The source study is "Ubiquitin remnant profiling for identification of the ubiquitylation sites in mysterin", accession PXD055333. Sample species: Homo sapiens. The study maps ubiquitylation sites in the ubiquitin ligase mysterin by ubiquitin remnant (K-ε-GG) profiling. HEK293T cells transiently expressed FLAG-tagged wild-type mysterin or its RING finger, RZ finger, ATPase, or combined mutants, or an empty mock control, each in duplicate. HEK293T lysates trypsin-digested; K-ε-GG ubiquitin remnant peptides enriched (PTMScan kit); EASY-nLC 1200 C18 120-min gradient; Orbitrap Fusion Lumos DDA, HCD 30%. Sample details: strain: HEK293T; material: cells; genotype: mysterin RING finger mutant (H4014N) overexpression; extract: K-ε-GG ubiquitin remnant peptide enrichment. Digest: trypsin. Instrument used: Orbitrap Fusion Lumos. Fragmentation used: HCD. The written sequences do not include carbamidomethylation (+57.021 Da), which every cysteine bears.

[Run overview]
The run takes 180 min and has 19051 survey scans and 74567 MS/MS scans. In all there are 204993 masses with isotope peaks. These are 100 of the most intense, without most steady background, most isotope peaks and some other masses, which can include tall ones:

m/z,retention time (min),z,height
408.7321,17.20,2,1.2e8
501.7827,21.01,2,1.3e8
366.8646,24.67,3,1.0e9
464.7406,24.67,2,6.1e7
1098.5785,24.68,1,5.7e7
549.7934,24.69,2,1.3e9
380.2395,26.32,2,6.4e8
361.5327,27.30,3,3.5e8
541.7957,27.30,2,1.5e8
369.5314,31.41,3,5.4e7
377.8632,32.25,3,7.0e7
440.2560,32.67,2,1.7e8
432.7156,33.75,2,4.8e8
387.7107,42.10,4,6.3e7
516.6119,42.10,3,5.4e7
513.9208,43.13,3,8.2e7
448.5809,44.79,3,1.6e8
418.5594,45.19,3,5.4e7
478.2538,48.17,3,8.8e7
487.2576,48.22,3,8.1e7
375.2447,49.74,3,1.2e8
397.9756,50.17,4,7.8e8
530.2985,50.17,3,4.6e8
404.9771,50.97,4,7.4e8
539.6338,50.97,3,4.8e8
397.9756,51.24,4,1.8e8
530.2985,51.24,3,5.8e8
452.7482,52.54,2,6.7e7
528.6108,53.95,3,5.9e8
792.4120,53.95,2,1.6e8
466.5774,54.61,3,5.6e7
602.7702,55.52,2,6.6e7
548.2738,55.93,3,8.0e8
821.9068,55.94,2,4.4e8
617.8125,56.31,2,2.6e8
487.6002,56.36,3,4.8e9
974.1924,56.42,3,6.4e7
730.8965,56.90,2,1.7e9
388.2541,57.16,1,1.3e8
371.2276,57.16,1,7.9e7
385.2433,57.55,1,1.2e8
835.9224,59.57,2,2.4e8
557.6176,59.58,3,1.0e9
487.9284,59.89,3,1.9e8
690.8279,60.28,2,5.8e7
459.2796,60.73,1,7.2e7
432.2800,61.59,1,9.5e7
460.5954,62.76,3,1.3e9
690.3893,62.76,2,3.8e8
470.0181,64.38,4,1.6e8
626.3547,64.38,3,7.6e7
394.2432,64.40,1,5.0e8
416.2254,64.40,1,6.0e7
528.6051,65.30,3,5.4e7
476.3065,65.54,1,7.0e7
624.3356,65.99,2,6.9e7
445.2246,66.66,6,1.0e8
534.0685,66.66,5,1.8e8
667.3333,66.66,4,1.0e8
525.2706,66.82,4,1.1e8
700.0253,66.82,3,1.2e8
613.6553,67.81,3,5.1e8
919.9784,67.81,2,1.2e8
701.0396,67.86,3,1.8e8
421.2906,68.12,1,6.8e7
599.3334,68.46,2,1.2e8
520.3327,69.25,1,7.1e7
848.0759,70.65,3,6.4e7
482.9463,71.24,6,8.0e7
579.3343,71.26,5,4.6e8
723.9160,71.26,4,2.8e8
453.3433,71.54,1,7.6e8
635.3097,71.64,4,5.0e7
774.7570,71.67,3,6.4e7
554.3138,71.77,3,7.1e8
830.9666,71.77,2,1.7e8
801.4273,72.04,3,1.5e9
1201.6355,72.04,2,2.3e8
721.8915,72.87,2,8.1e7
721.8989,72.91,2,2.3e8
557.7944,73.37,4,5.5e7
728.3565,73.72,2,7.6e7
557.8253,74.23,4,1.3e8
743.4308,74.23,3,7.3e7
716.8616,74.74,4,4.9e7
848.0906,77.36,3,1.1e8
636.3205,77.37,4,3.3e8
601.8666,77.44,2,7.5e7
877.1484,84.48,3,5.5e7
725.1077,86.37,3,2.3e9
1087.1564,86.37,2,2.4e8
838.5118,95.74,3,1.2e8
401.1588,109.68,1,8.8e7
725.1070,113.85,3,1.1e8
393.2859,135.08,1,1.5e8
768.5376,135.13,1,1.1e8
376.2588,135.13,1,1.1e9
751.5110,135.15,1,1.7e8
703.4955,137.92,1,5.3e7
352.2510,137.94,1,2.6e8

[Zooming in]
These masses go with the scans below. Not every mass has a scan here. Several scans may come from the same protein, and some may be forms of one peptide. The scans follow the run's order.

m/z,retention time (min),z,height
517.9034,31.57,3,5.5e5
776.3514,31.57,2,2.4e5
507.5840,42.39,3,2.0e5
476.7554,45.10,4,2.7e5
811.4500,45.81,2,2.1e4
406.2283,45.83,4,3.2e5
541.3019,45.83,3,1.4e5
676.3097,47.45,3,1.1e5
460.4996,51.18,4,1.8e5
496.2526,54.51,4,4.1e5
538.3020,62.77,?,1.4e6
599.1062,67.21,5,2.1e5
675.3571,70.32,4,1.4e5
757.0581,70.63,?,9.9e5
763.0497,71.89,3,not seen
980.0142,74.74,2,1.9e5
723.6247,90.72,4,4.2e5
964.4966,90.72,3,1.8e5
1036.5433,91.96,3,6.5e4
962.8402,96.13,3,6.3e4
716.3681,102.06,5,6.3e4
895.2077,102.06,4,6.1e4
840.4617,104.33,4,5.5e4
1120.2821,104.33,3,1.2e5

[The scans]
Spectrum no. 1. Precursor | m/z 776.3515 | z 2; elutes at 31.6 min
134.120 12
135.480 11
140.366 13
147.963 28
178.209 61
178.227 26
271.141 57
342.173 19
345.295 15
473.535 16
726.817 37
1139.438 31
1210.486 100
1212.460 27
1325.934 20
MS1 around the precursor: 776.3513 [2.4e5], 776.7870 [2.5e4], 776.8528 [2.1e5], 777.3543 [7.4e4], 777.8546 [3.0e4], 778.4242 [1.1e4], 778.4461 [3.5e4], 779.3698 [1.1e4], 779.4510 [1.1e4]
Peptide call: VK(+114.04)ACTTEEDQEK
Confidence in the match: highly likely, 90%
Next best: none close
Fragment ions: y11 2+ 726.817, y9 1139.438, y10 1210.486

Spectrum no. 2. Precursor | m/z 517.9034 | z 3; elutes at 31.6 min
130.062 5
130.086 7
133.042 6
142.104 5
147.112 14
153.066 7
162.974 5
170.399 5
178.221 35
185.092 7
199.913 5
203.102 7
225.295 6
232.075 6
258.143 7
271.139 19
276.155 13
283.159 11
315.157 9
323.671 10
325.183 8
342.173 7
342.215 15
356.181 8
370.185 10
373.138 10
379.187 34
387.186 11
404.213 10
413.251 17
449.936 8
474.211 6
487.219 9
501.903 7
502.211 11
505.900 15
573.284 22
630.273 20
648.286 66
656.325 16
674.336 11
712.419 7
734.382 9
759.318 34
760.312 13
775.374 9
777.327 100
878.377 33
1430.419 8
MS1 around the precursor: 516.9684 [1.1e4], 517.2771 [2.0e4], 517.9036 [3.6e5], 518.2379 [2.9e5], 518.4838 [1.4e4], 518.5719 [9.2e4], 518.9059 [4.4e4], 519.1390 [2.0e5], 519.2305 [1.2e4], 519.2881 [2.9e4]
Peptide call: VK(+114.04)ACTTEEDQEK
Confidence in the match: almost certain, 99%
Next best: none close
Fragment ions: y1-NH3 130.086, immonium C(cam) 133.042, y1 147.112, int TT-H2O 185.092, int TT 203.102, int AC 232.075, y2-H2O 258.143, y2 276.155, b2-NH3 325.183, b2 342.215, int EDQ 373.138, b6-H2O 2+ 379.187, y3-NH3 387.186, y3 404.213, b3 413.251, int K(+114.04)AC 474.211, y4-NH3 502.211, b4 573.284, y5-H2O 630.273, y5 648.286, b5-H2O 656.325, b5 674.336, y6-H2O 759.318, y6-NH3 760.312, b6 775.374, y6 777.327, y7 878.377

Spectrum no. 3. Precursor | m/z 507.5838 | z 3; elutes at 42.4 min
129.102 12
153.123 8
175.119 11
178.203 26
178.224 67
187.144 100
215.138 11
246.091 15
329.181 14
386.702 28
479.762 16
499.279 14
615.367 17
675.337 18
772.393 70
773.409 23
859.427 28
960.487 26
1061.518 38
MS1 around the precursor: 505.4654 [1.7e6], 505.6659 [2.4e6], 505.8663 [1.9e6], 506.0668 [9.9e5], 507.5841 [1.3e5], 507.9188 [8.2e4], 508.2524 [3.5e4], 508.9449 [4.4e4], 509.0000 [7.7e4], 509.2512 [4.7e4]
Peptide call: TLNMTTSPEEK(+114.04)R
Confidence in the match: almost certain, 99%
Next best: none close
Fragment ions: y1 175.119, a2 187.144, b2 215.138, int NM 246.091, b3 329.181, y5 2+ 386.702, y4 675.337, y5 772.393, y6 859.427, y8 1061.518

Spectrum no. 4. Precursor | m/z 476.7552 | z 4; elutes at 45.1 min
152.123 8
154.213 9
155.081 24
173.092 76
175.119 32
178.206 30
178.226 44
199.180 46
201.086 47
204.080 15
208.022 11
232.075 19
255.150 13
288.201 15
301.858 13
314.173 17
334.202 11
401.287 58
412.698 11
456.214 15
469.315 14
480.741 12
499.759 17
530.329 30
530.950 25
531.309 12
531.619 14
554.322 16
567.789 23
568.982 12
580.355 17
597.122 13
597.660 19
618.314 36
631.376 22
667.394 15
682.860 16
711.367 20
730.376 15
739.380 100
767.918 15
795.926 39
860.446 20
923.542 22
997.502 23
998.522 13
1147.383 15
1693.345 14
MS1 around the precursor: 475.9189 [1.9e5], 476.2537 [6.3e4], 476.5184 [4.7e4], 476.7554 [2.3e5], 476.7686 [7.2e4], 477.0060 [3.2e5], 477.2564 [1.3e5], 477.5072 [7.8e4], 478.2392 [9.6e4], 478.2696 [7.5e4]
Peptide call: AELIK(+114.04)THHNDTELIR
Confidence in the match: almost certain, 99%
Next best: none close
Fragment ions: a2 173.092, y1 175.119, b2 201.086, y2 288.201, b3 314.173, y3 401.287, int LIK(+114.04) 469.315, y4 530.329, y12 3+ 530.950, y9 2+ 567.789, y10 2+ 618.314, y5 631.376, y11-H2O 2+ 730.376, y11 2+ 739.380, y12 2+ 795.926, y7 860.446, y8 997.502

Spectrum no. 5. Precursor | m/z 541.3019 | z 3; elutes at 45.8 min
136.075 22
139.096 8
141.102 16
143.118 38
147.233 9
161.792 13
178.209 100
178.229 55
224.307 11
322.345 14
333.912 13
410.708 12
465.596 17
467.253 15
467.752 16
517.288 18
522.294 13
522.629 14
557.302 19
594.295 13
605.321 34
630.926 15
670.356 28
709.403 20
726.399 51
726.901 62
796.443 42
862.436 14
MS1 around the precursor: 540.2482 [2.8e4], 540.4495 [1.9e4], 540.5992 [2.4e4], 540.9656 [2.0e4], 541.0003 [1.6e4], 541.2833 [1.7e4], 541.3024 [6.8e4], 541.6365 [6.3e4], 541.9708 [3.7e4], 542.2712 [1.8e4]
Peptide call: GLK(+114.04)YIHSANVLHR
Confidence in the match: highly likely, 90%
Next best: none close
Fragment ions: immonium Y 136.075, a2 143.118, y8 2+ 467.253, y8 2+ iso1 467.752, y12 3+ 522.294, y12 3+ iso1 522.629, y10 2+ 605.321, y6 709.403, y11 2+ 726.399, y11 2+ iso1 726.901, y7 796.443

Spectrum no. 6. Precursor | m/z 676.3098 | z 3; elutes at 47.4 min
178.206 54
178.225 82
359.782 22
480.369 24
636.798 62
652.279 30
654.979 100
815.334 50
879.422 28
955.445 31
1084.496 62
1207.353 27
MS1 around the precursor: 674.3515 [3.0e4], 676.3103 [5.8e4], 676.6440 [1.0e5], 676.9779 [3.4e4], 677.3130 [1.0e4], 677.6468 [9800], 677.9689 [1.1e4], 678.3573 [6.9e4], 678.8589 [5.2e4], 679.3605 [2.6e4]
Peptide call: (+42.01)-SNPRSLEEEKYDM(+15.99)SGAR
Confidence in the match: highly likely, 90%
Next best: none close
Fragment ions: y6 652.279, p-CH4SO 3+ 654.979, y7 815.334, b8 955.445, b9 1084.496

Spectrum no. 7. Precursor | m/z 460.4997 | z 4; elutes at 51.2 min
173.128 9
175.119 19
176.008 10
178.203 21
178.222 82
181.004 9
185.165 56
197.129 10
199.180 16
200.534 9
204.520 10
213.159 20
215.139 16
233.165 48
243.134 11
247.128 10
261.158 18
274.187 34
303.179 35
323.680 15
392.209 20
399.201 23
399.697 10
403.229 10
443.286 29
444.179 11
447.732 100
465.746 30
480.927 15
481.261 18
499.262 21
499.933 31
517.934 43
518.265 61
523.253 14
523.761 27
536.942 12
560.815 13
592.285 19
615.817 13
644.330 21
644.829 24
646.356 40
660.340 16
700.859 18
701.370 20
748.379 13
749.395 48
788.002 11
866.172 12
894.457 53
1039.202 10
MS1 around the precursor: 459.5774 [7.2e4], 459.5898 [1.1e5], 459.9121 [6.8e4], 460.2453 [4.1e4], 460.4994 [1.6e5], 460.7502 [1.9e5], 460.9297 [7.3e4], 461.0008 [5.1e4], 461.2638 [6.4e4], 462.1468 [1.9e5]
Peptide call: VIEPLK(+114.04)DFHKDEVR
Confidence in the match: almost certain, 99%
Next best: none close
Fragment ions: y1 175.119, a2 185.165, b2 213.159, y2 274.187, y5 2+ 323.680, y6 2+ 392.209, y3 403.229, y7 2+ 465.746, y11 3+ 499.933, y4 518.265, y8 2+ 523.253, y9 2+ 644.330, y9 2+ iso1 644.829, y5 646.356, y10 2+ 700.859, y11 2+ 749.395

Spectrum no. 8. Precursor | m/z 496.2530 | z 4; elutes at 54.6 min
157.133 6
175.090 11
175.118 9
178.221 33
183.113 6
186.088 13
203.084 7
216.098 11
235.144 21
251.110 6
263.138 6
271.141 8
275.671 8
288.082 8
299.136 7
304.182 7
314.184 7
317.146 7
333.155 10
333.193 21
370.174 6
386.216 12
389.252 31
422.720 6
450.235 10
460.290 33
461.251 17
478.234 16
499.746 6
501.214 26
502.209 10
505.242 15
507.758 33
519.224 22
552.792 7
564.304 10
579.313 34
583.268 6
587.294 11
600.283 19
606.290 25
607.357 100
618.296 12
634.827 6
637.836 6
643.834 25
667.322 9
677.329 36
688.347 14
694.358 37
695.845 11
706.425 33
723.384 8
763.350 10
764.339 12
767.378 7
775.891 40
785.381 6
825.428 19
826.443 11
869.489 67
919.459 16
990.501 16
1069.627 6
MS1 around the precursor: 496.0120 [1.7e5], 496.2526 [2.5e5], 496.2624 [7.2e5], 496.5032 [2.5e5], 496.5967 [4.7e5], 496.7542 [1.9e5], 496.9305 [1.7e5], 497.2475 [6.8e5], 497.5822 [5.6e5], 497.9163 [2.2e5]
Peptide call: FGQVYTEAK(+114.04)RPPGFDR
Confidence in the match: almost certain, 99%
Next best: none close
Fragment ions: y1 175.118, b3 333.155, y7 2+ 422.720, y9 2+ 579.313, y10-H2O 2+ 634.827, y10 2+ 643.834, y6 688.347, y11 2+ 694.358, y12-NH3 2+ 767.378, y12 2+ 775.891, y13 2+ 825.428, y7-H2O 826.443

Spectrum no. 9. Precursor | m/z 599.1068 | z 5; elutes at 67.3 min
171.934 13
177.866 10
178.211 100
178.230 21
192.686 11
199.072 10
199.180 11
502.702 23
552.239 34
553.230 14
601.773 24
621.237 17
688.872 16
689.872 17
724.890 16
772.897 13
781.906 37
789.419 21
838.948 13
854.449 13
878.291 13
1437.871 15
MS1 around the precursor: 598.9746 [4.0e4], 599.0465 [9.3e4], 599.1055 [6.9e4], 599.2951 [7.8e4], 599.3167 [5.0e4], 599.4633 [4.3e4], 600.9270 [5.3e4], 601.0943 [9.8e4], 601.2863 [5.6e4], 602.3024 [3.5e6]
Peptide call: DGHHHYEGAVVILDAGAQYGK(+114.04)VIDRR selected as M+1
Confidence in the match: about even, 60%
Next best: anything else (about even, 40%)
Fragment ions: b9 2+ 502.702, b10 2+ 552.239, b11 2+ 601.773, y11 2+ 688.872, y13-H2O 2+ 772.897, y13 2+ 781.906

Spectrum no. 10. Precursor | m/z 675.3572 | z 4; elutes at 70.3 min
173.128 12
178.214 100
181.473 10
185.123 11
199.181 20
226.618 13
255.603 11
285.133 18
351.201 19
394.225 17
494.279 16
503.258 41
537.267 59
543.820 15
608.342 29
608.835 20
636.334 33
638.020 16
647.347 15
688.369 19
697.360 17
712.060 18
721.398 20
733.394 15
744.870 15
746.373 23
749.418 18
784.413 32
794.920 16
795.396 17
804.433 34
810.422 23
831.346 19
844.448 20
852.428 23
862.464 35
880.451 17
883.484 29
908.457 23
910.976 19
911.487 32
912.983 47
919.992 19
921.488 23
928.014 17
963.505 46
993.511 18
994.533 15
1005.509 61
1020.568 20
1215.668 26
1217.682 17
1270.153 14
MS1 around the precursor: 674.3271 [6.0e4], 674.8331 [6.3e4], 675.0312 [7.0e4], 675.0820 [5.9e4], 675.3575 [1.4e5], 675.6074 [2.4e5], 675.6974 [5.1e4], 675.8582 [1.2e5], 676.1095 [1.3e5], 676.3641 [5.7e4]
Peptide call: GLQKEEVVLLTHGDSVDK(+114.04)VADGFK
Confidence in the match: highly likely, 90%
Next best: none close
Fragment ions: y3 351.201, y5 537.267, y6 636.334, b18 3+ 688.369, b19 3+ 721.398, y13 2+ 744.870, b7 784.413, b15-H2O 2+ 794.920, y14 2+ 795.396, b16-H2O 2+ 844.448, b8 883.484, y16 2+ 908.457, b17 2+ 910.976, y8 993.511

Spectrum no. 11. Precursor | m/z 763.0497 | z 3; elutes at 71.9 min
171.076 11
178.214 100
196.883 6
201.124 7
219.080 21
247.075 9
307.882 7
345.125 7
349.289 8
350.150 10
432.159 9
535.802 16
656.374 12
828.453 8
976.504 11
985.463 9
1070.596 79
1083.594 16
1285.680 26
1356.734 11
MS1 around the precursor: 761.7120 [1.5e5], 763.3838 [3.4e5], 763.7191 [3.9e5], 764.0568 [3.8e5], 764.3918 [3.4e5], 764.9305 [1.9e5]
Peptide call: DMQGLSLDAASQPSK(+114.04)GGLLER
Confidence in the match: highly likely, 90%
Next best: none close
Fragment ions: int LS 201.124, a2 219.080, b2 247.075, b4 432.159, y9 2+ 535.802, y15 2+ 828.453, y9 1070.596, y11 1285.680, y12 1356.734

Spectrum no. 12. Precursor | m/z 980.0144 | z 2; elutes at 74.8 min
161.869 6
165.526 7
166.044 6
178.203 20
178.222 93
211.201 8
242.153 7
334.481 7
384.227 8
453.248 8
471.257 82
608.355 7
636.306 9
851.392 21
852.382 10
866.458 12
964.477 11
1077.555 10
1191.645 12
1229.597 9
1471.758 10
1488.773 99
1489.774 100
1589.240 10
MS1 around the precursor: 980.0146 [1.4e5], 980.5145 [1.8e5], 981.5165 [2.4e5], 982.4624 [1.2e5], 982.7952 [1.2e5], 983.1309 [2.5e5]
Peptide call: DLK(+114.04)PSNLLLNTTCDLK
Confidence in the match: about even, 45%
Next best: DLK(+114.04)PSNLLINTTCDLK (about even, 45%)
Fragment ions under the best match: b3-H2O 453.248, b3 471.257, y5 636.306, y7 851.392, y8 964.477, y9 1077.555, y13-NH3 1471.758, y13 1488.773, y13 iso1 1489.774

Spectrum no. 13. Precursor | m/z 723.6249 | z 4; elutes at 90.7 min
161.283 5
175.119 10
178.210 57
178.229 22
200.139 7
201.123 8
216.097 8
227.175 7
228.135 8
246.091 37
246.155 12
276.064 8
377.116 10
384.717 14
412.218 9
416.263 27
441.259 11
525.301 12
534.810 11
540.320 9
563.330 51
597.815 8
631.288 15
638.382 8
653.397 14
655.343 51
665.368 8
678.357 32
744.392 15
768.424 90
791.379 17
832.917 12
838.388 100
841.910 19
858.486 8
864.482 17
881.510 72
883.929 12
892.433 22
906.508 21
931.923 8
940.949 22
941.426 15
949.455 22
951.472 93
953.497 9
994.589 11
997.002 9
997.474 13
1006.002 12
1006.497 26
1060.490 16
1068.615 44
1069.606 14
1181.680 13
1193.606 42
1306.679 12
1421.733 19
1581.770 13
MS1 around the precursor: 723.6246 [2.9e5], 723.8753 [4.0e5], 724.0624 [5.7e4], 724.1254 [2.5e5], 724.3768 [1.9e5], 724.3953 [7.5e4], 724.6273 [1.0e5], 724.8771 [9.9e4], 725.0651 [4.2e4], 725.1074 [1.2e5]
Peptide call: DLKPSNLLLNTTCDLK(+114.04)ICDFGLAR
Confidence in the match: about even, 50%
Next best: DLKPSNLLINTTCDLK(+114.04)ICDFGLAR (about even, 50%)
Fragment ions under the best match: y1 175.119, int NL-CO 200.139, a2 201.123, int NT 216.097, int LL 227.175, int NL 228.135, y2 246.155, int CD 276.064, int TCD 377.116, b7 2+ 384.717, int PSNL 412.218, y4 416.263, b8 2+ 441.259, int PSNLL 525.301, y5 563.330, int CDLK(+114.04) 631.288, b6 655.343, y6 678.357, b7 768.424, y12 2+ 791.379, y7 838.388, y13 2+ 841.910, b8-NH3 864.482, b8 881.510, y14-NH3 2+ 883.929, y14 2+ 892.433, y15-NH3 2+ 940.949, y15 2+ 949.455, y8 951.472, b9 994.589, y16-H2O 2+ 997.002, y16-NH3 2+ 997.474, y16 2+ 1006.002, y16 2+ iso1 1006.497, y9 1193.606, y10 1306.679, y11 1421.733, y12 1581.770

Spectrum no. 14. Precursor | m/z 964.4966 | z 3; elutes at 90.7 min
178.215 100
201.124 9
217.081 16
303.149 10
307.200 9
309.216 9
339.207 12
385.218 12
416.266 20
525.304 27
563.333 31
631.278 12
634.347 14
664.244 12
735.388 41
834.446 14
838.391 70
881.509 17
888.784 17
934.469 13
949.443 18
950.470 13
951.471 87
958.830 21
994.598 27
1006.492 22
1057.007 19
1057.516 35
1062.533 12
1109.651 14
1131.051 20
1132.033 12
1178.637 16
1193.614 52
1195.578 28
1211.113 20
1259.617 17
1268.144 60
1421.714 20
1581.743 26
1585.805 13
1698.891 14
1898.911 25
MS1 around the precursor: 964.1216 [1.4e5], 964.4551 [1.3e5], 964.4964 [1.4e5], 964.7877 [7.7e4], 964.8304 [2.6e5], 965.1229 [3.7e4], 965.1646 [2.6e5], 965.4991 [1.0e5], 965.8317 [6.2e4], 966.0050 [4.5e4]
Peptide call: DLKPSNLLLNTTCDLK(+114.04)ICDFGLAR
Confidence in the match: about even, 50%
Next best: DLKPSNLLINTTCDLK(+114.04)ICDFGLAR (about even, 50%)
Fragment ions under the best match: a2 201.124, b3-H2O 339.207, y4 416.266, int PSNLL 525.304, y5 563.333, y7 838.391, b8 881.509, y15 2+ 949.443, y8 951.471, p-NH3 3+ 958.830, b9 994.598, y17 2+ 1062.533, y9 1193.614, y20-NH3 2+ 1211.113, y21-NH3 2+ 1259.617, y21 2+ 1268.144, y11 1421.714, y12 1581.743, b14 1585.805, b15 1698.891

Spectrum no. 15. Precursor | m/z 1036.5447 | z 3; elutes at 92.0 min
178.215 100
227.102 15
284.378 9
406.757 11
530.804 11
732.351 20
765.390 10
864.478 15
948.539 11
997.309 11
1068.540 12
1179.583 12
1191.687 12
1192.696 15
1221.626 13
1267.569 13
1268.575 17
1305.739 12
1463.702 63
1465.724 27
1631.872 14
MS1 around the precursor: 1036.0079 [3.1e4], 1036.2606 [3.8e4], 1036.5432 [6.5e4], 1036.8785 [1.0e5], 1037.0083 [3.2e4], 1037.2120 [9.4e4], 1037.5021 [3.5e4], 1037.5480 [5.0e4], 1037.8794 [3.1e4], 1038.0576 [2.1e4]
Peptide call: LPIPESQVITINPELPVEEAAEDYAK(+114.04)K
Confidence in the match: about even, 60%
Next best: anything else (about even, 40%)
Fragment ions: y12 2+ 732.351, b8 864.478, b11 1191.687, b11 iso1 1192.696, y10 1267.569, y10 iso1 1268.575, b12 1305.739, y12 1463.702

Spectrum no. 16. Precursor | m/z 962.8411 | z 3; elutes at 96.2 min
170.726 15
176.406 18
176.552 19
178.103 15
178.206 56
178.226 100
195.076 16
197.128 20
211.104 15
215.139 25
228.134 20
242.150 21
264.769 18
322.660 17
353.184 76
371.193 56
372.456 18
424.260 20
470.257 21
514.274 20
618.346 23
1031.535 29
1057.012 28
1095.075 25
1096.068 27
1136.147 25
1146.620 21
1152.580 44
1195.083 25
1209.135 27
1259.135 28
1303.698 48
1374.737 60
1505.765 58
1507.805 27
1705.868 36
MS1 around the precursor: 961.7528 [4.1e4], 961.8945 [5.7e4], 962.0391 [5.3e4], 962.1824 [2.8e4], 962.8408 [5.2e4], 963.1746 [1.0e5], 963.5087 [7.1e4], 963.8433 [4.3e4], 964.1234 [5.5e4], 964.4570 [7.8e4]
Peptide call: ELQVLDGANIQSIMASEKQVNILMK(+114.04)
Confidence in the match: highly likely, 85%
Next best: anything else (less likely, 15%)
Fragment ions: a2 215.139, int QV 228.134, int LQ 242.150, b3-H2O 353.184, b3 371.193, b4 470.257, y19 2+ 1095.075, y20 2+ 1152.580, y21 2+ 1209.135, y10 1303.698, y11 1374.737, y12 1505.765, y14 1705.868

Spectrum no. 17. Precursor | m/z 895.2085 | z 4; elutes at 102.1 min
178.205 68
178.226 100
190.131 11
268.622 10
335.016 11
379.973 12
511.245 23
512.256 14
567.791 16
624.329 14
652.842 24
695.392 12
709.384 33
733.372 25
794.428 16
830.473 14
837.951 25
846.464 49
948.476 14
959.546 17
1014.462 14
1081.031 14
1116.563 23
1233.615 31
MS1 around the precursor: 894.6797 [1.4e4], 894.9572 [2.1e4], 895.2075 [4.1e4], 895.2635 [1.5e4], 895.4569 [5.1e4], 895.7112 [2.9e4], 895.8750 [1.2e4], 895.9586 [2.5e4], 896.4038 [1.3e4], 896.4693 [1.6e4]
Peptide call: HYLDQLNHILGILGSPSQEDLNCIINMK(+114.04)AR selected as M+1
Confidence in the match: highly likely, 90%
Next best: none close
Fragment ions: b8 2+ 511.245, b9 2+ 567.791, b10 2+ 624.329, b11 2+ 652.842, b12 2+ 709.384, y5 733.372, b14 2+ 794.428, b15 2+ 837.951, y6 846.464, y7 959.546, b9-H2O 1116.563, y9 1233.615

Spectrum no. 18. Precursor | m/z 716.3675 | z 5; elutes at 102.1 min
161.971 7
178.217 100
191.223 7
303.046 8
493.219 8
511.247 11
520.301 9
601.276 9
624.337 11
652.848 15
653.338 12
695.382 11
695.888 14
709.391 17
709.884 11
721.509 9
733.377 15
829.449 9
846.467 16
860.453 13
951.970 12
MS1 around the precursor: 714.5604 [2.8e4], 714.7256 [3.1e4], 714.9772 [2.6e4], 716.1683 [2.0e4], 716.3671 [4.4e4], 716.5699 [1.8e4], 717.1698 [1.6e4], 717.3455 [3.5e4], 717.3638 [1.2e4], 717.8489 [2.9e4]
Peptide call: HYLDQLNHILGILGSPSQEDLNCIINMK(+114.04)AR selected as M+1
Confidence in the match: about even, 60%
Next best: anything else (about even, 40%)
Fragment ions: b8 2+ 511.247, b10 2+ 624.337, b11 2+ 652.848, b12 2+ 709.391, y5 733.377, y6-NH3 829.449, y6 846.467, y15 2+ 951.970

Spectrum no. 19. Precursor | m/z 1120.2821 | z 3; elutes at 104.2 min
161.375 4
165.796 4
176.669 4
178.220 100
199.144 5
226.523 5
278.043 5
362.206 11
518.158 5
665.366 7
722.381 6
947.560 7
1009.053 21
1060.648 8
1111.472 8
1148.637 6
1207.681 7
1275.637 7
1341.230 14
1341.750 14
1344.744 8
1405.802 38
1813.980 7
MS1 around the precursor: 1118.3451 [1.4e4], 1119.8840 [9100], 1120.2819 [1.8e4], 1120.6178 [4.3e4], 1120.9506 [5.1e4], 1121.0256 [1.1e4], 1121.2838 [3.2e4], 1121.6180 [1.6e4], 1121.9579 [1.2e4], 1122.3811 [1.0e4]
Peptide call: VVYIFGPPVK(+114.04)EPPTDVTPTFLTTGVLSTLR
Confidence in the match: about even, 60%
Next best: anything else (about even, 40%)
Fragment ions: b2 199.144, b3 362.206, int PPVK(+114.04)E 665.366, y9 947.560, y10 1060.648, y11 1207.681, y13 1405.802

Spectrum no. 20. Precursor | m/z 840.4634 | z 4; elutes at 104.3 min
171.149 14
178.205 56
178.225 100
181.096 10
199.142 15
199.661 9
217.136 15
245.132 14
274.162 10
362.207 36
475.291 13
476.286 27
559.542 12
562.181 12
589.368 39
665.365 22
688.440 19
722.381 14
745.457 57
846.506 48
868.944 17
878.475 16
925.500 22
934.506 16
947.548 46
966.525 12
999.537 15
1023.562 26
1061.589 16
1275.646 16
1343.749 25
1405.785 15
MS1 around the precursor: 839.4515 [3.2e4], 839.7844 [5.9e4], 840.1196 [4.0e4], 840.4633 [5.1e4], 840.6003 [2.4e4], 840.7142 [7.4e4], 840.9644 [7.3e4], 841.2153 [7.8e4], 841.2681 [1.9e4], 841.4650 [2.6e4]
Peptide call: VVYIFGPPVK(+114.04)EPPTDVTPTFLTTGVLSTLR
Confidence in the match: highly likely, 90%
Next best: none close
Fragment ions: a2 171.149, b2 199.142, b3 362.207, b4 475.291, y4 476.286, y5 589.368, int PPVK(+114.04)E 665.365, y6 688.440, y7 745.457, y8 846.506, b15-NH3 2+ 868.944, y9 947.548, y19-H2O 2+ 999.537, b11 1343.749, y13 1405.785

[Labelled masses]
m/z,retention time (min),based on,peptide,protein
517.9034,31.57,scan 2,VK(+114.04)ACTTEEDQEK,GMPS
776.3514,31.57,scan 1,VK(+114.04)ACTTEEDQEK,GMPS
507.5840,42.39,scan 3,TLNMTTSPEEK(+114.04)R,GMPS
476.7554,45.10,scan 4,AELIK(+114.04)THHNDTELIR,GMPS
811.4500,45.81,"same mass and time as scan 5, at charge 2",GLK(+114.04)YIHSANVLHR,MAPK3 (or a close relative)
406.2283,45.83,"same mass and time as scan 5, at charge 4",GLK(+114.04)YIHSANVLHR,MAPK3 (or a close relative)
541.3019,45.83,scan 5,GLK(+114.04)YIHSANVLHR,MAPK3 (or a close relative)
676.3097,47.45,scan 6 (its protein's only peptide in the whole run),(+42.01)-SNPRSLEEEKYDM(+15.99)SGAR,"CASP14, a contaminant (rests on one peptide)"
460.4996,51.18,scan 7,VIEPLK(+114.04)DFHKDEVR,GMPS
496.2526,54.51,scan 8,FGQVYTEAK(+114.04)RPPGFDR,STT3A
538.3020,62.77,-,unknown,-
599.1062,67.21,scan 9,DGHHHYEGAVVILDAGAQYGK(+114.04)VIDRR selected as M+1 (uncertain),"GMPS, if the peptide is right"
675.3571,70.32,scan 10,GLQKEEVVLLTHGDSVDK(+114.04)VADGFK,GMPS
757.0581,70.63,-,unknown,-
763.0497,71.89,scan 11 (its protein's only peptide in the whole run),DMQGLSLDAASQPSK(+114.04)GGLLER,MVB12A (rests on one peptide)
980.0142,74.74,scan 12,DLK(+114.04)PSNLLLNTTCDLK (I or L uncertain),MAPK3 (or a close relative)
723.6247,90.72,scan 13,DLKPSNLLLNTTCDLK(+114.04)ICDFGLAR (I or L uncertain),MAPK3 (or a close relative)
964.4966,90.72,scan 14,DLKPSNLLLNTTCDLK(+114.04)ICDFGLAR (I or L uncertain),MAPK3 (or a close relative)
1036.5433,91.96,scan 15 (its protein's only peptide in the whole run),LPIPESQVITINPELPVEEAAEDYAK(+114.04)K (uncertain),"PGLS, if the peptide is right (rests on one peptide)"
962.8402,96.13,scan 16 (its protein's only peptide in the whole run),ELQVLDGANIQSIMASEKQVNILMK(+114.04),EXOC1 (rests on one peptide)
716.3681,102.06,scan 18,HYLDQLNHILGILGSPSQEDLNCIINMK(+114.04)AR selected as M+1 (uncertain),"MAPK3, if the peptide is right"
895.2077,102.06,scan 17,HYLDQLNHILGILGSPSQEDLNCIINMK(+114.04)AR selected as M+1,MAPK3
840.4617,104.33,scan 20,VVYIFGPPVK(+114.04)EPPTDVTPTFLTTGVLSTLR,GMPS
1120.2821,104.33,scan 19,VVYIFGPPVK(+114.04)EPPTDVTPTFLTTGVLSTLR (uncertain),"GMPS, if the peptide is right"

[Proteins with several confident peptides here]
- Scans 1, 2, 3, 4, 7, 10 and 20: 6 peptides of GMP synthase [glutamine-hydrolyzing] (GMPS, P49915). These scans cover residues 142-165, 326-337, 385-399, 407-420, 486-497 and 560-589 of its 693 residues. Scans 9 and 19 may belong here too.
- Scans 5, 12, 13, 14 and 17: 4 peptides of Mitogen-activated protein kinase 3 (MAPK3, P27361). These scans cover residues 153-189 and 249-278 of its 379 residues. 3 of the peptides could also come from a close relative. Scan 18 may belong here too.